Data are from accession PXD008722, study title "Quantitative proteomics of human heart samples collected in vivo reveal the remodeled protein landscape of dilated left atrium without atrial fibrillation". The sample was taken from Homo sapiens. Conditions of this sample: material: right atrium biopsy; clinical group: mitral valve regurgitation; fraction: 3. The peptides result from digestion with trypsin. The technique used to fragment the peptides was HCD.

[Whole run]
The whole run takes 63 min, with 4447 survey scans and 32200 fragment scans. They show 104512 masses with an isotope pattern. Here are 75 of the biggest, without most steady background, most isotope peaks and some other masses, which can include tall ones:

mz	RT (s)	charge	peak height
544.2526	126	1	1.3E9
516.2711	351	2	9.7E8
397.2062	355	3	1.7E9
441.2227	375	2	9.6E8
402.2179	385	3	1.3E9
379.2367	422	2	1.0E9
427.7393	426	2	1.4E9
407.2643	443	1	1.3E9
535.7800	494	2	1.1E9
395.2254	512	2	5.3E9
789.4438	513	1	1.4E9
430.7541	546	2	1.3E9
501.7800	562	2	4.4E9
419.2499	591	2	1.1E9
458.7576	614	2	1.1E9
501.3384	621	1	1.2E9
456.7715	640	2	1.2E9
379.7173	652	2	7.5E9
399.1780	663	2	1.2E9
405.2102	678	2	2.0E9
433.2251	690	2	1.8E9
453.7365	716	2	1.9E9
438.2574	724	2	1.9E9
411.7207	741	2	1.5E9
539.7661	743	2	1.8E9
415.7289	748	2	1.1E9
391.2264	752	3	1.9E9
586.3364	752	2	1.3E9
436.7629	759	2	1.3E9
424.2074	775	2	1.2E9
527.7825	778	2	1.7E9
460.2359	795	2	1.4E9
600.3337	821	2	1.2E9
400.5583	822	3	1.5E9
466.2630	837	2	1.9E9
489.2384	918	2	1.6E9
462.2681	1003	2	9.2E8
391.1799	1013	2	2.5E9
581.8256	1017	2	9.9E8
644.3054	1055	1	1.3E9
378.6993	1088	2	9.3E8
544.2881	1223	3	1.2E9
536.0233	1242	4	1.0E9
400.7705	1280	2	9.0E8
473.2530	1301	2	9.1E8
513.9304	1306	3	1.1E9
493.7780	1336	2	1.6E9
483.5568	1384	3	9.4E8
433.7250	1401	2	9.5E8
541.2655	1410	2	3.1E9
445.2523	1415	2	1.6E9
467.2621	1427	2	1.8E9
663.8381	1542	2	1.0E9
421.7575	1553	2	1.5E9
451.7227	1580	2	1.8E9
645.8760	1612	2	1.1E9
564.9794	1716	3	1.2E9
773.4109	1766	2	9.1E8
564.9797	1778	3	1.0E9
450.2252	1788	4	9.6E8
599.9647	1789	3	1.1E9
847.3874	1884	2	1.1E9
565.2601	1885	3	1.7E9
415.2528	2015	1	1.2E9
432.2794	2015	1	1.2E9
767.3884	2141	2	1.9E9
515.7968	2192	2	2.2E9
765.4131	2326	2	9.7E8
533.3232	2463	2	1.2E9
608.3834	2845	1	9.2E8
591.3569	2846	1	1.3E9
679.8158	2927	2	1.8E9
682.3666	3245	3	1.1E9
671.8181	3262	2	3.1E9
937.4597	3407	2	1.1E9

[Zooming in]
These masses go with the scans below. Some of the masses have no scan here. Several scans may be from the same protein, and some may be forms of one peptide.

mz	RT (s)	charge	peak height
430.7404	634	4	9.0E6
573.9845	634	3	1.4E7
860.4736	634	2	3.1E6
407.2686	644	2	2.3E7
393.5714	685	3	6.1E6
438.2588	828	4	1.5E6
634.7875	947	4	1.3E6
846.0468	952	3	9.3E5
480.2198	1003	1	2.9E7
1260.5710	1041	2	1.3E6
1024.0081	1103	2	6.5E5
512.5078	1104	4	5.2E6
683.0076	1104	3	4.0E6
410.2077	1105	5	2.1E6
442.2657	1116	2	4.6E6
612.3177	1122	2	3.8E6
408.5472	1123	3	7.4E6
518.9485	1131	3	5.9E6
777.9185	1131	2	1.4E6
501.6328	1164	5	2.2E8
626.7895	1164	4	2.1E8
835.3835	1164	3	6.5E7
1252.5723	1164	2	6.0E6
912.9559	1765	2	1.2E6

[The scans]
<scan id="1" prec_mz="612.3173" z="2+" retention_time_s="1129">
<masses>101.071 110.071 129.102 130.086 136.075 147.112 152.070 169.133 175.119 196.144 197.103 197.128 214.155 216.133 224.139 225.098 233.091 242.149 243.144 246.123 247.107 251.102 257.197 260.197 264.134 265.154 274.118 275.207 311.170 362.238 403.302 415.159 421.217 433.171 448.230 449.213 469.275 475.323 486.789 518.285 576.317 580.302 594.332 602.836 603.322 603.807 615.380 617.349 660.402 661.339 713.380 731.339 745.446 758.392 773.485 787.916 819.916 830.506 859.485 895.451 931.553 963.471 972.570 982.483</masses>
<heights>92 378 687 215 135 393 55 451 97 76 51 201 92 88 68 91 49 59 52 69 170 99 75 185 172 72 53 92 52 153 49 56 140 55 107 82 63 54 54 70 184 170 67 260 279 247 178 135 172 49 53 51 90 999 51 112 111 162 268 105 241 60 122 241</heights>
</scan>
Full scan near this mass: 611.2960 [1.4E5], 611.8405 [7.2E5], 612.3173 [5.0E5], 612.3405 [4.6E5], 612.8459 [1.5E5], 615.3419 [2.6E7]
Best hit: QLSHPANFGPR - very high, 99%
Peak labels:
175.119	y1
661.339	y6
758.392	y7
982.483	y9
242.149	b2
224.139	b2-H2O
311.170	b3-H2O
449.213	b4-NH3
731.339	b7-NH3
101.071	a1
214.155	a2
603.807	precursor-NH3(2+)
110.071	immonium H
Probably mixed in: QYTGINAISKK/2 at m/z 611.84, with y1 147.112, y2 275.207, y3 362.238, y4 475.323, y6 660.402, y7 773.485, y8 830.506, y9 931.553

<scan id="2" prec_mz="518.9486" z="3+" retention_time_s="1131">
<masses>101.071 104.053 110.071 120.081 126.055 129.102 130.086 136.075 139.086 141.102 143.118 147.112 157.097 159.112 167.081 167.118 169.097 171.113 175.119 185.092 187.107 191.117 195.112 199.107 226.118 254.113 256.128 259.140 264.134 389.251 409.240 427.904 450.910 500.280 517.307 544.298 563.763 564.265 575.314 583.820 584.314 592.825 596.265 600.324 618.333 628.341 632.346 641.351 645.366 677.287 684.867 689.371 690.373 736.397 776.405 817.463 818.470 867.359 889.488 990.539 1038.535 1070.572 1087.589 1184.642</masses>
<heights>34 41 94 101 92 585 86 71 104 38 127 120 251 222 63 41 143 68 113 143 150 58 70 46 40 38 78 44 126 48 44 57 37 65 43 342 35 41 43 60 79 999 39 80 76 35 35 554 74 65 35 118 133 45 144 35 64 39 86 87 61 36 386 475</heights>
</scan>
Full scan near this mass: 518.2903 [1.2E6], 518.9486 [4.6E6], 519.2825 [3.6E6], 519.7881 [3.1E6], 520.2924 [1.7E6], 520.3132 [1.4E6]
Best hit: VSSPPPTIMQQNKK - very high, 99%
Peak labels:
147.112	y1
389.251	y3
517.307	y4
645.366	y5
776.405	y6
889.488	y7
990.539	y8
1087.589	y9
544.298	y9(2+)
1184.642	y10
592.825	y10(2+)
641.351	y11(2+)
427.904	y11(3+)
684.867	y12(2+)
187.107	b2
1038.535	b10
129.102	y1-H2O
130.086	y1-NH3
500.280	y4-NH3
628.341	y5-NH3
1070.572	y9-NH3
583.820	y10-H2O(2+)
584.314	y10-NH3(2+)
632.346	y11-H2O(2+)
169.097	b2-H2O
256.128	b3-H2O
159.112	a2
157.097	SP-CO internal
167.081	SP-H2O internal
167.118	PP-CO internal
171.113	PT-CO internal
185.092	SP internal
195.112	PP internal
199.107	PT internal
409.240	PPTI internal
101.071	immonium Q
104.053	immonium M

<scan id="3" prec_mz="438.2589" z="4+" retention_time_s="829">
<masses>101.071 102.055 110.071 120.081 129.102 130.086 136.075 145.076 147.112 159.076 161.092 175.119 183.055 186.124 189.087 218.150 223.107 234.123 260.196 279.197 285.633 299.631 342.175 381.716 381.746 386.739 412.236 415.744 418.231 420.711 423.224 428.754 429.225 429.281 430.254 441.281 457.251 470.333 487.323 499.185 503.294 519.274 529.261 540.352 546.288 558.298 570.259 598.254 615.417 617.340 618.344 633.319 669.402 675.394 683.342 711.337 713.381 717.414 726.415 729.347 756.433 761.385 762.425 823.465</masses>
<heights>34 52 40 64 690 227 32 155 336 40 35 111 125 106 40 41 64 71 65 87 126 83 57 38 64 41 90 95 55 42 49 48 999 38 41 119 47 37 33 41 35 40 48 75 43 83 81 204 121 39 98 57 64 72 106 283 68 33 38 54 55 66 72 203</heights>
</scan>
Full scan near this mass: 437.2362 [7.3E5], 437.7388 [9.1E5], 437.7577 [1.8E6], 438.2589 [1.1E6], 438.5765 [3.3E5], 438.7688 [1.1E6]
Best hit: KQLAVAEGKPPEAPKGK via the M+2 peak - high, 85%
Peak labels:
147.112	y1
429.281	y4
726.415	y7
823.465	y8
412.236	y8(2+)
441.281	b4
540.352	b5
129.102	y1-H2O
130.086	y1-NH3
186.124	y2-H2O
120.081	b2-H2O(2+)
503.294	b10-NH3(2+)
101.071	immonium Q
102.055	immonium E

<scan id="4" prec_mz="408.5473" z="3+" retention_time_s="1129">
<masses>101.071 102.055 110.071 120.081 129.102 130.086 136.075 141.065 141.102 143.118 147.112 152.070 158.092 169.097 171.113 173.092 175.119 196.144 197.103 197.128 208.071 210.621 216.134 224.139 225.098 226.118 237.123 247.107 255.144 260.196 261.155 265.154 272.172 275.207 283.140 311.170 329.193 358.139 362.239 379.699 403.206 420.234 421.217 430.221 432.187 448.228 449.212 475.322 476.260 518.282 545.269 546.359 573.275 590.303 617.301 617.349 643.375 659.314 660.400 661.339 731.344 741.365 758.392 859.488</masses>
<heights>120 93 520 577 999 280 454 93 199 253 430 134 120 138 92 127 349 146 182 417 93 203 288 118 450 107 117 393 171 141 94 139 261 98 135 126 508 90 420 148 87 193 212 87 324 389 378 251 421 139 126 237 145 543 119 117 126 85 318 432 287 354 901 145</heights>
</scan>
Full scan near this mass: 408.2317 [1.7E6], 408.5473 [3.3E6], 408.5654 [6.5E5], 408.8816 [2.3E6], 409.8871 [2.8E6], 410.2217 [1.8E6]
Same neutral mass as scan 1, in a different charge state and at about the same time. Recurring here: scan 1's y1, y6 and y7.
Best hit: QLSHPANFGPR - very high, 99%
Peak labels:
175.119	y1
272.172	y2
329.193	y3
476.260	y4
590.303	y5
661.339	y6
758.392	y7
379.699	y7(2+)
448.228	b8(2+)
158.092	y1-NH3
255.144	y2-NH3
573.275	y5-NH3
741.365	y7-NH3
224.139	b2-H2O
311.170	b3-H2O
449.212	b4-NH3
617.301	b6-NH3
731.344	b7-NH3
101.071	a1
141.102	PA-CO internal
169.097	PA internal
197.103	SH-CO internal
225.098	SH internal
283.140	PAN internal
110.071	immonium H
120.081	immonium F

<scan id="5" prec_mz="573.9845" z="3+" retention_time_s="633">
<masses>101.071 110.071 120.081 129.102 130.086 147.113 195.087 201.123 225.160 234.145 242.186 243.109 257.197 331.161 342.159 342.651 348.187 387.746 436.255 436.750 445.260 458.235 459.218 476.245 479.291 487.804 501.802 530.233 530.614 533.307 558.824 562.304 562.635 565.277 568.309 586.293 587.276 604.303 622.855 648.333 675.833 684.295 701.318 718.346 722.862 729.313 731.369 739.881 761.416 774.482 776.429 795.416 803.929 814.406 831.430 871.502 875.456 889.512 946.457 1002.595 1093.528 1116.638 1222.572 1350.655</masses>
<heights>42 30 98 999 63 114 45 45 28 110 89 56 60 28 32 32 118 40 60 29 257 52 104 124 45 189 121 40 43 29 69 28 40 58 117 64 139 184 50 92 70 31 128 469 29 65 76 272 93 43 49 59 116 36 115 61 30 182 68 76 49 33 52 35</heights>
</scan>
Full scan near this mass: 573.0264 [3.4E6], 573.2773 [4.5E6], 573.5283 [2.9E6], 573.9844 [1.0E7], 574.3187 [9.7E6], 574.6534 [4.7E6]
Best hit: M(ox)AEEKLILKMEQIK - high, 90%
Peak labels:
147.113	y1
648.333	y5
776.429	y6
889.512	y7
445.260	y7(2+)
1002.595	y8
501.802	y8(2+)
718.346	b6
831.430	b7
129.102	y1-H2O
130.086	y1-NH3
242.186	y2-H2O
871.502	y7-H2O
436.255	y7-H2O(2+)
436.750	y7-NH3(2+)
701.318	b6-NH3
568.309	precursor-NH3(3+)
101.071	immonium Q

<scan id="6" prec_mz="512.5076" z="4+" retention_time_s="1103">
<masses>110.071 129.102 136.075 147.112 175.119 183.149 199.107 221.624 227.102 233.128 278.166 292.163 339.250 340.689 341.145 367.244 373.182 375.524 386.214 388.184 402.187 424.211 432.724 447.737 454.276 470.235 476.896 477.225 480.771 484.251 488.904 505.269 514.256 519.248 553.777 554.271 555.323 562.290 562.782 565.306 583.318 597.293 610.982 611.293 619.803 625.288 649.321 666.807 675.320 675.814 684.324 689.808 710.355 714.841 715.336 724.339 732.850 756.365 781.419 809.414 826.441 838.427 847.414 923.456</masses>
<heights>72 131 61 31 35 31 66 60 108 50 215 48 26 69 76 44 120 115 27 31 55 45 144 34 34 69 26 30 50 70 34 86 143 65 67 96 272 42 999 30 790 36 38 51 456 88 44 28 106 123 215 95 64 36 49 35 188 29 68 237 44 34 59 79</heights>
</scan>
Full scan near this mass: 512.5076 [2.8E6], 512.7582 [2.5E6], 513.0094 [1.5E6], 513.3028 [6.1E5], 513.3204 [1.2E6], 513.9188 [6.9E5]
Best hit: TDRPLPENPYHSRPRPD - very high, 99%
Peak labels:
484.251	y4
432.724	y7(2+)
514.256	y8(2+)
562.782	y9(2+)
375.524	y9(3+)
619.803	y10(2+)
684.324	y11(2+)
732.850	y12(2+)
488.904	y12(3+)
610.982	y15(3+)
649.321	y16(3+)
373.182	b3
470.235	b4
583.318	b5
292.163	b5(2+)
340.689	b6(2+)
809.414	b7
923.456	b8
710.355	y6-NH3
847.414	y7-NH3
424.211	y7-NH3(2+)
553.777	y9-H2O(2+)
611.293	y10-NH3(2+)
675.320	y11-H2O(2+)
675.814	y11-NH3(2+)
724.339	y12-NH3(2+)
565.306	b5-H2O
555.323	a5
781.419	a7
199.107	PE-CO internal
227.102	PE internal
341.145	PEN internal
367.244	RPL internal
110.071	immonium H
136.075	immonium Y

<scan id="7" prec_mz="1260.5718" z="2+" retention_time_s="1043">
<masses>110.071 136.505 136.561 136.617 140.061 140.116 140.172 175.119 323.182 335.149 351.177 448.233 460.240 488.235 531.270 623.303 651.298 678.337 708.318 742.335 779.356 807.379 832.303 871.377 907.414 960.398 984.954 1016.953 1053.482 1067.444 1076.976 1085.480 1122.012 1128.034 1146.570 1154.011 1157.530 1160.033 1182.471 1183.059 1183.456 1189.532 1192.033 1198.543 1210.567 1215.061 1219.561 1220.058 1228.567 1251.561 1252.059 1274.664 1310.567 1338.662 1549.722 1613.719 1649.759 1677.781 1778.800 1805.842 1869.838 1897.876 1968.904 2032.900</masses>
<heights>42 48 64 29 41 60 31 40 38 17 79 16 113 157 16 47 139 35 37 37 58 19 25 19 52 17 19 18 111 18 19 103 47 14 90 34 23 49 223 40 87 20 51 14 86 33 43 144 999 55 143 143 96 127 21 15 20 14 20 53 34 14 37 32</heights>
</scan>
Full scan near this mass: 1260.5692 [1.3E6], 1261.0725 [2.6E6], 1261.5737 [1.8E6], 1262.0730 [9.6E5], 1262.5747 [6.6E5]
Best hit: AAAHHYGAQC(cam)DKPNKEFM(ox)LC(cam)R - very high, 99%
Peak labels:
175.119	y1
335.149	y2
448.233	y3
742.335	y5
871.377	y6
1210.567	y9
1338.662	y10
1613.719	y12
1869.838	y15
2032.900	y16
1016.953	y16(2+)
1085.480	y17(2+)
1154.011	y18(2+)
1189.532	y19(2+)
351.177	b4
488.235	b5
651.298	b6
708.318	b7
779.356	b8
907.414	b9
1067.444	b10
1182.471	b11
1310.567	b12
1649.759	b15
1778.800	b16
531.270	y4-CH4SO
678.337	y5-CH4SO
807.379	y6-CH4SO
1146.570	y9-CH4SO
1274.664	y10-CH4SO
1549.722	y12-CH4SO
1677.781	y13-CH4SO
1805.842	y15-CH4SO
1968.904	y16-CH4SO
984.954	y16-CH4SO(2+)
1053.482	y17-CH4SO(2+)
1076.976	y17-NH3(2+)
1122.012	y18-CH4SO(2+)
1157.530	y19-CH4SO(2+)
323.182	a4
460.240	a5
623.303	a6
1228.567	precursor-CH4SO(2+)
1251.561	precursor-H2O(2+)
1252.059	precursor-NH3(2+)
110.071	immonium H

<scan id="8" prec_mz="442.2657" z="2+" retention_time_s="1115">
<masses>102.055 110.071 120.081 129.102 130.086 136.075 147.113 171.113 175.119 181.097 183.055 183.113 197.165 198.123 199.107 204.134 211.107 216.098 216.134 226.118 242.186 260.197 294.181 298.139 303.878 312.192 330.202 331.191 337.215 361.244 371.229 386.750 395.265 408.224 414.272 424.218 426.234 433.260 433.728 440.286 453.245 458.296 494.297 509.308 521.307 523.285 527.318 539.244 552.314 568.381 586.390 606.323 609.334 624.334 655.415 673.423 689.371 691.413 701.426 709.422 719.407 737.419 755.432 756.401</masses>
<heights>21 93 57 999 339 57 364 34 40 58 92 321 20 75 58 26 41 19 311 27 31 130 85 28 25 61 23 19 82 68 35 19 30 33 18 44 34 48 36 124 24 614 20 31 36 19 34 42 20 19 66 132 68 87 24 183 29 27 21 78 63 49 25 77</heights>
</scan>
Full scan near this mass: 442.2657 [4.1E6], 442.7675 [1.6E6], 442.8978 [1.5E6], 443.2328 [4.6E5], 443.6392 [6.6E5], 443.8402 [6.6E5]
Best hit: KPEAPLTK - very low, 20%; alternatively TPQPVTIK - very low, 20%; alternatively KPEALPTK - very low, 15%
Peak labels for the leading candidate:
147.113	y1
361.244	y3
458.296	y4
755.432	y7
426.234	b4
523.285	b5
737.419	b7
129.102	y1-H2O
130.086	y1-NH3
440.286	y4-H2O
408.224	b4-H2O
719.407	b7-H2O
709.422	a7
433.260	precursor-H2O(2+)
294.181	PLT-H2O internal
298.139	PEA internal
312.192	PLT internal
102.055	immonium E

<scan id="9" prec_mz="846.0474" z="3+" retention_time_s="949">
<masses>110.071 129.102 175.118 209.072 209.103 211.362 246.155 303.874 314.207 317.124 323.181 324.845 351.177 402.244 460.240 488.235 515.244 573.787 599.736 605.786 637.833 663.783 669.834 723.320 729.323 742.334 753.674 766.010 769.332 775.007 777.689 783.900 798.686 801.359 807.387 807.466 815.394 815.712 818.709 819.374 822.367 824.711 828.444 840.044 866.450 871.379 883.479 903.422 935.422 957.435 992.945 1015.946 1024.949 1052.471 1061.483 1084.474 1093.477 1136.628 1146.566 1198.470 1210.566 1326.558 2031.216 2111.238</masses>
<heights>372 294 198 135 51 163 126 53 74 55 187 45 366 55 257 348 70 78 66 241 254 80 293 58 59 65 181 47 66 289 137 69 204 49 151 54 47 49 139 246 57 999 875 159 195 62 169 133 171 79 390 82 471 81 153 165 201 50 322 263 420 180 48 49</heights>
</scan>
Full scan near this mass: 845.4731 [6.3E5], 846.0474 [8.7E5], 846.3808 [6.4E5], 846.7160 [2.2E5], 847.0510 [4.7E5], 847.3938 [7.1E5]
Best hit: unknown

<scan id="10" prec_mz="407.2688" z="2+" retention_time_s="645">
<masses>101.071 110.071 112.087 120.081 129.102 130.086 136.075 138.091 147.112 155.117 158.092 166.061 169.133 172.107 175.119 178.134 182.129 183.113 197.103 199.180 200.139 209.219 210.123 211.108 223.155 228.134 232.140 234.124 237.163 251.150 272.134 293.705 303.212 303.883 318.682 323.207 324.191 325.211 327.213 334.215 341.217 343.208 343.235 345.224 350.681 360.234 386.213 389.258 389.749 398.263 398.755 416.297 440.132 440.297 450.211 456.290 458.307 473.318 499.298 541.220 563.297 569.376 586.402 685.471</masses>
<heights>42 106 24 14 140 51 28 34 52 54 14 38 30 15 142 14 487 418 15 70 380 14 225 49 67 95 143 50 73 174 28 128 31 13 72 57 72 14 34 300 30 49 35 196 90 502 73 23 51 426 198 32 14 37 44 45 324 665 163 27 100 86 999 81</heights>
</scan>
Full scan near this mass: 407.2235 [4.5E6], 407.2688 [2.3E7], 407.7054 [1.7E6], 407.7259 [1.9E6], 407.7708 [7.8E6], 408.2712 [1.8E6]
Best hit: QVLLGRK - very high, 99%
Peak labels:
147.112	y1
303.212	y2
360.234	y3
473.318	y4
237.163	y4(2+)
586.402	y5
293.705	y5(2+)
685.471	y6
343.235	y6(2+)
228.134	b2
341.217	b3
334.215	b6(2+)
129.102	y1-H2O
130.086	y1-NH3
343.208	y3-NH3
456.290	y4-NH3
569.376	y5-NH3
210.123	b2-H2O
211.108	b2-NH3
323.207	b3-H2O
324.191	b3-NH3
325.211	b6-H2O(2+)
101.071	a1
200.139	a2
398.263	precursor-H2O(2+)
398.755	precursor-NH3(2+)
327.213	LGR internal
440.297	LLGR internal
112.087	immonium R-NH3

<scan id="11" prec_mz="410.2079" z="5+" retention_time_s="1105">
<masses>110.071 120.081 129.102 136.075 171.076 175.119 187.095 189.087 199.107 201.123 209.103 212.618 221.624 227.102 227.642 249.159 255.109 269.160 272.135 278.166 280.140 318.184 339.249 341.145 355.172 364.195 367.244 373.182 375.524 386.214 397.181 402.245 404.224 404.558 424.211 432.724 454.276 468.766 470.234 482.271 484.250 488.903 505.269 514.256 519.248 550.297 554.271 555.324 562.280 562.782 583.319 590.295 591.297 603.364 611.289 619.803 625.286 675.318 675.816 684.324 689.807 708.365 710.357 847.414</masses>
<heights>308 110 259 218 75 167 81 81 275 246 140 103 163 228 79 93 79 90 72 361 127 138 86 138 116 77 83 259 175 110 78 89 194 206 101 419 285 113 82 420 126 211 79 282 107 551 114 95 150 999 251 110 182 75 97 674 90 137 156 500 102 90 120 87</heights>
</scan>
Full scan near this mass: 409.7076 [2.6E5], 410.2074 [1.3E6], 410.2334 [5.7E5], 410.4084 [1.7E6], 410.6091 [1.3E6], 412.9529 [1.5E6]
Same neutral mass as scan 6, in a different charge state and at about the same time. Recurring here: that scan's y4, y7(2+), y8(2+), y9(2+), y9(3+), y10(2+), y11(2+) and y12(3+).
Best hit: TDRPLPENPYHSRPRPD - very high, 99%
Peak labels:
484.250	y4
364.195	y6(2+)
432.724	y7(2+)
514.256	y8(2+)
562.782	y9(2+)
375.524	y9(3+)
619.803	y10(2+)
684.324	y11(2+)
488.903	y12(3+)
373.182	b3
187.095	b3(2+)
470.234	b4
583.319	b5
554.271	b14(3+)
710.357	y6-NH3
847.414	y7-NH3
424.211	y7-NH3(2+)
611.289	y10-NH3(2+)
675.318	y11-H2O(2+)
675.816	y11-NH3(2+)
355.172	b3-H2O
189.087	a2
555.324	a5
199.107	PE-CO internal
227.102	PE internal
272.135	DR internal
341.145	PEN internal
367.244	RPL internal
482.271	DRPL internal
110.071	immonium H
136.075	immonium Y

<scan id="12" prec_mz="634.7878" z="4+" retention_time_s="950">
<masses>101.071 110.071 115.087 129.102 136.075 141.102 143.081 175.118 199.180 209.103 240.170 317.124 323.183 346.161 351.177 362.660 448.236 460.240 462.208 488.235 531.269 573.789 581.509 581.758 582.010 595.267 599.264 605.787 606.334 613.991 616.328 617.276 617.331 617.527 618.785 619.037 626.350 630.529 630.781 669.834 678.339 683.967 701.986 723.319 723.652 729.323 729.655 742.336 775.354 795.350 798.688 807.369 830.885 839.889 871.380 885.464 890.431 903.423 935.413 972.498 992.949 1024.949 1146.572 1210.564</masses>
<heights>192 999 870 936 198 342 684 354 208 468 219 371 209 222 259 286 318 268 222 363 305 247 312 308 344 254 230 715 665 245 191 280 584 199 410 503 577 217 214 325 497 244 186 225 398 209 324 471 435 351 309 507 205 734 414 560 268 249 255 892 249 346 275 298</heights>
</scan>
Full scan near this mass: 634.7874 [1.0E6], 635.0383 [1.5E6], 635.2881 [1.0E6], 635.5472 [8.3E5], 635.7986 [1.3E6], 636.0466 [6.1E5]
Best hit: unknown

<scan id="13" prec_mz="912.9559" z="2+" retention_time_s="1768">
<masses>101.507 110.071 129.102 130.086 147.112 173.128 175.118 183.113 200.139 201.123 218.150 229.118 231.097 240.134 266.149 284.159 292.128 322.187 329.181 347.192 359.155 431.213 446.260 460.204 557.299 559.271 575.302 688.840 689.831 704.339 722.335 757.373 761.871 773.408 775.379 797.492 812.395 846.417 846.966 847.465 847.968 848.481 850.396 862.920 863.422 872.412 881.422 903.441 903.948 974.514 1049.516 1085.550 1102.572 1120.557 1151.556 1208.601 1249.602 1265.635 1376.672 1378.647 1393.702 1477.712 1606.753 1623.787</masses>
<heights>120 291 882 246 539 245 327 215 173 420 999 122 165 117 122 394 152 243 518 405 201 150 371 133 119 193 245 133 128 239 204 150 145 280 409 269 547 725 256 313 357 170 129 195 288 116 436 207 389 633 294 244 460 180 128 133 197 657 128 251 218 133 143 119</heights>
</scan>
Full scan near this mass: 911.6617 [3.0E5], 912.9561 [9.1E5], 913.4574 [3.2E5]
Best hit: unidentified

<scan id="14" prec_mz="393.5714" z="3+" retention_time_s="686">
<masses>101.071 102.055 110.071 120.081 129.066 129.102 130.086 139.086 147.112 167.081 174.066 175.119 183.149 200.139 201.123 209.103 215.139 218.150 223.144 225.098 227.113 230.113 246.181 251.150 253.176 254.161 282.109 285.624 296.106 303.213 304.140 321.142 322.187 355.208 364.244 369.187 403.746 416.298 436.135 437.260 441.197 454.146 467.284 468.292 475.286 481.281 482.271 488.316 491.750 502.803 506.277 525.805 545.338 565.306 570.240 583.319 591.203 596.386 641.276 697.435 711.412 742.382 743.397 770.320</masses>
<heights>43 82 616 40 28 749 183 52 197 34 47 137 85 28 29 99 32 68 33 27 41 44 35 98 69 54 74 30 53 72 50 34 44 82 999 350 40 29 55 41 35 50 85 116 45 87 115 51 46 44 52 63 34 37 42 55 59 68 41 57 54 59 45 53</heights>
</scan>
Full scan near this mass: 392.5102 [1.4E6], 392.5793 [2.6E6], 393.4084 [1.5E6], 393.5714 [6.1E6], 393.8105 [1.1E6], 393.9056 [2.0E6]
Best hit: RPDITKLHAK - very high, 99%
Peak labels:
147.112	y1
218.150	y2
355.208	y3
468.292	y4
596.386	y5
697.435	y6
254.161	b2
369.187	b3
482.271	b4
583.319	b5
711.412	b6
481.281	b8(2+)
129.102	y1-H2O
130.086	y1-NH3
200.139	y2-H2O
201.123	y2-NH3
565.306	b5-H2O
403.746	b7-H2O(2+)
322.187	LHA internal
110.071	immonium H

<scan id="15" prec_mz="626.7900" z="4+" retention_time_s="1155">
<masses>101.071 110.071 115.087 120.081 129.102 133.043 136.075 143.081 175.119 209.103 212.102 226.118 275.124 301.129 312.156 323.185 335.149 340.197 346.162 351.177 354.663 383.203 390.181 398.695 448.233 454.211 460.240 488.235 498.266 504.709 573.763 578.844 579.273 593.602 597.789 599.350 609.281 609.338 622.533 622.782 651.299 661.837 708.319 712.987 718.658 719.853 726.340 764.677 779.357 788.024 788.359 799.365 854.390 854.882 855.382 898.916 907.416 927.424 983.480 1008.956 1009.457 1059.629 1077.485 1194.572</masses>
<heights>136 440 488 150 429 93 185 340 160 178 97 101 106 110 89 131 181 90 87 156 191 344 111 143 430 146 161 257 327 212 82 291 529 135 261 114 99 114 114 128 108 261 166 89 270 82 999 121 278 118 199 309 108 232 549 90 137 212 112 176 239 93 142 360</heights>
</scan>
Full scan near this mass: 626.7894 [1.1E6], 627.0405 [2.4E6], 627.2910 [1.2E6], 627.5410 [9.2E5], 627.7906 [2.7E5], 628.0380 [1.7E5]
Against scan 7, this peptide measures about 16.00 Da lighter. The peaks in common include scan 7's b5, b6, b7, b8, b9, y1, y2 and y3. Shifted by that mass, divided by the ion's charge: scan 7's y5 to 726.340, y6 to 855.382, y9 to 1194.572, y16(2+) to 1008.956, y17(2+) to 1077.485.
Best hit: AAAHHYGAQC(cam)DKPNKEFMLC(cam)R - very high, 99%
Peak labels:
175.119	y1
335.149	y2
448.233	y3
579.273	y4
726.340	y5
855.382	y6
983.480	y7
1194.572	y9
597.789	y9(2+)
661.837	y10(2+)
799.365	y12(2+)
898.916	y14(2+)
927.424	y15(2+)
1008.956	y16(2+)
1077.485	y17(2+)
718.658	y17(3+)
788.024	y19(3+)
143.081	b2
351.177	b4
488.235	b5
651.299	b6
708.319	b7
354.663	b7(2+)
779.357	b8
390.181	b8(2+)
907.416	b9
454.211	b9(2+)
593.602	b16(3+)
854.390	y13-H2O(2+)
854.882	y13-NH3(2+)
115.087	a2
460.240	a5
622.533	precursor-NH3(4+)
209.103	AH internal
212.102	PN internal
275.124	HH internal
301.129	HY internal
340.197	KPN internal
346.162	AHH internal
101.071	immonium Q
110.071	immonium H
120.081	immonium F
133.043	immonium C(cam)
136.075	immonium Y
622.782	precursor-NH3(4+) isotope
788.359	y19(3+) isotope
1009.457	y16(2+) isotope

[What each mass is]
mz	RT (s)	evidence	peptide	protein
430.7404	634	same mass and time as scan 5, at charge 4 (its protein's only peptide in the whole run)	M(ox)AEEKLILKMEQIK	STMN2 (rests on one peptide)
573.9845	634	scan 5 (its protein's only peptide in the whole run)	M(ox)AEEKLILKMEQIK	STMN2 (rests on one peptide)
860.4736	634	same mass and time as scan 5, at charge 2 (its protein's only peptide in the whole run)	M(ox)AEEKLILKMEQIK	STMN2 (rests on one peptide)
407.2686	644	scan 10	QVLLGRK	RPL13A
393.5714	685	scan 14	RPDITKLHAK	TNS1
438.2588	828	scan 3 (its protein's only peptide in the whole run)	KQLAVAEGKPPEAPKGK via the M+2 peak	MARS1 (rests on one peptide)
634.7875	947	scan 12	unlabelled	-
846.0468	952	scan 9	unlabelled	-
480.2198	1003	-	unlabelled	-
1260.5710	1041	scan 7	AAAHHYGAQC(cam)DKPNKEFM(ox)LC(cam)R	NDUFA8
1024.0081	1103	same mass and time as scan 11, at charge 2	TDRPLPENPYHSRPRPD	NDUFA8
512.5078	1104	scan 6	TDRPLPENPYHSRPRPD	NDUFA8
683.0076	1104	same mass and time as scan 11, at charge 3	TDRPLPENPYHSRPRPD	NDUFA8
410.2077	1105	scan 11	TDRPLPENPYHSRPRPD	NDUFA8
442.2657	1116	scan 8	KPEAPLTK (only a guess)	-
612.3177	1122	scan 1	QLSHPANFGPR	MRPS25
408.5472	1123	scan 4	QLSHPANFGPR	MRPS25
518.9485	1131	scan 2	VSSPPPTIMQQNKK	TNS1
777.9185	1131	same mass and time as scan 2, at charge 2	VSSPPPTIMQQNKK	TNS1
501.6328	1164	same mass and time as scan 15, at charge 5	AAAHHYGAQC(cam)DKPNKEFMLC(cam)R	NDUFA8
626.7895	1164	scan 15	AAAHHYGAQC(cam)DKPNKEFMLC(cam)R	NDUFA8
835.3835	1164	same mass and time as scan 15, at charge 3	AAAHHYGAQC(cam)DKPNKEFMLC(cam)R	NDUFA8
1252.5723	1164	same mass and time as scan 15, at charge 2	AAAHHYGAQC(cam)DKPNKEFMLC(cam)R	NDUFA8
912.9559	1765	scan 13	unlabelled	-

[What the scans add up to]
- Scans 2 and 14: 2 peptides of Tensin-1 (TNS1, Q9HBL0). These scans cover residues 189-198 and 1607-1620 of its 1839 residues.
- Scans 6, 7, 11 and 15: 2 peptides of NADH dehydrogenase [ubiquinone] 1 alpha subcomplex subunit 8 (NDUFA8, P51970). These scans cover residues 27-47 and 133-149 of its 172 residues.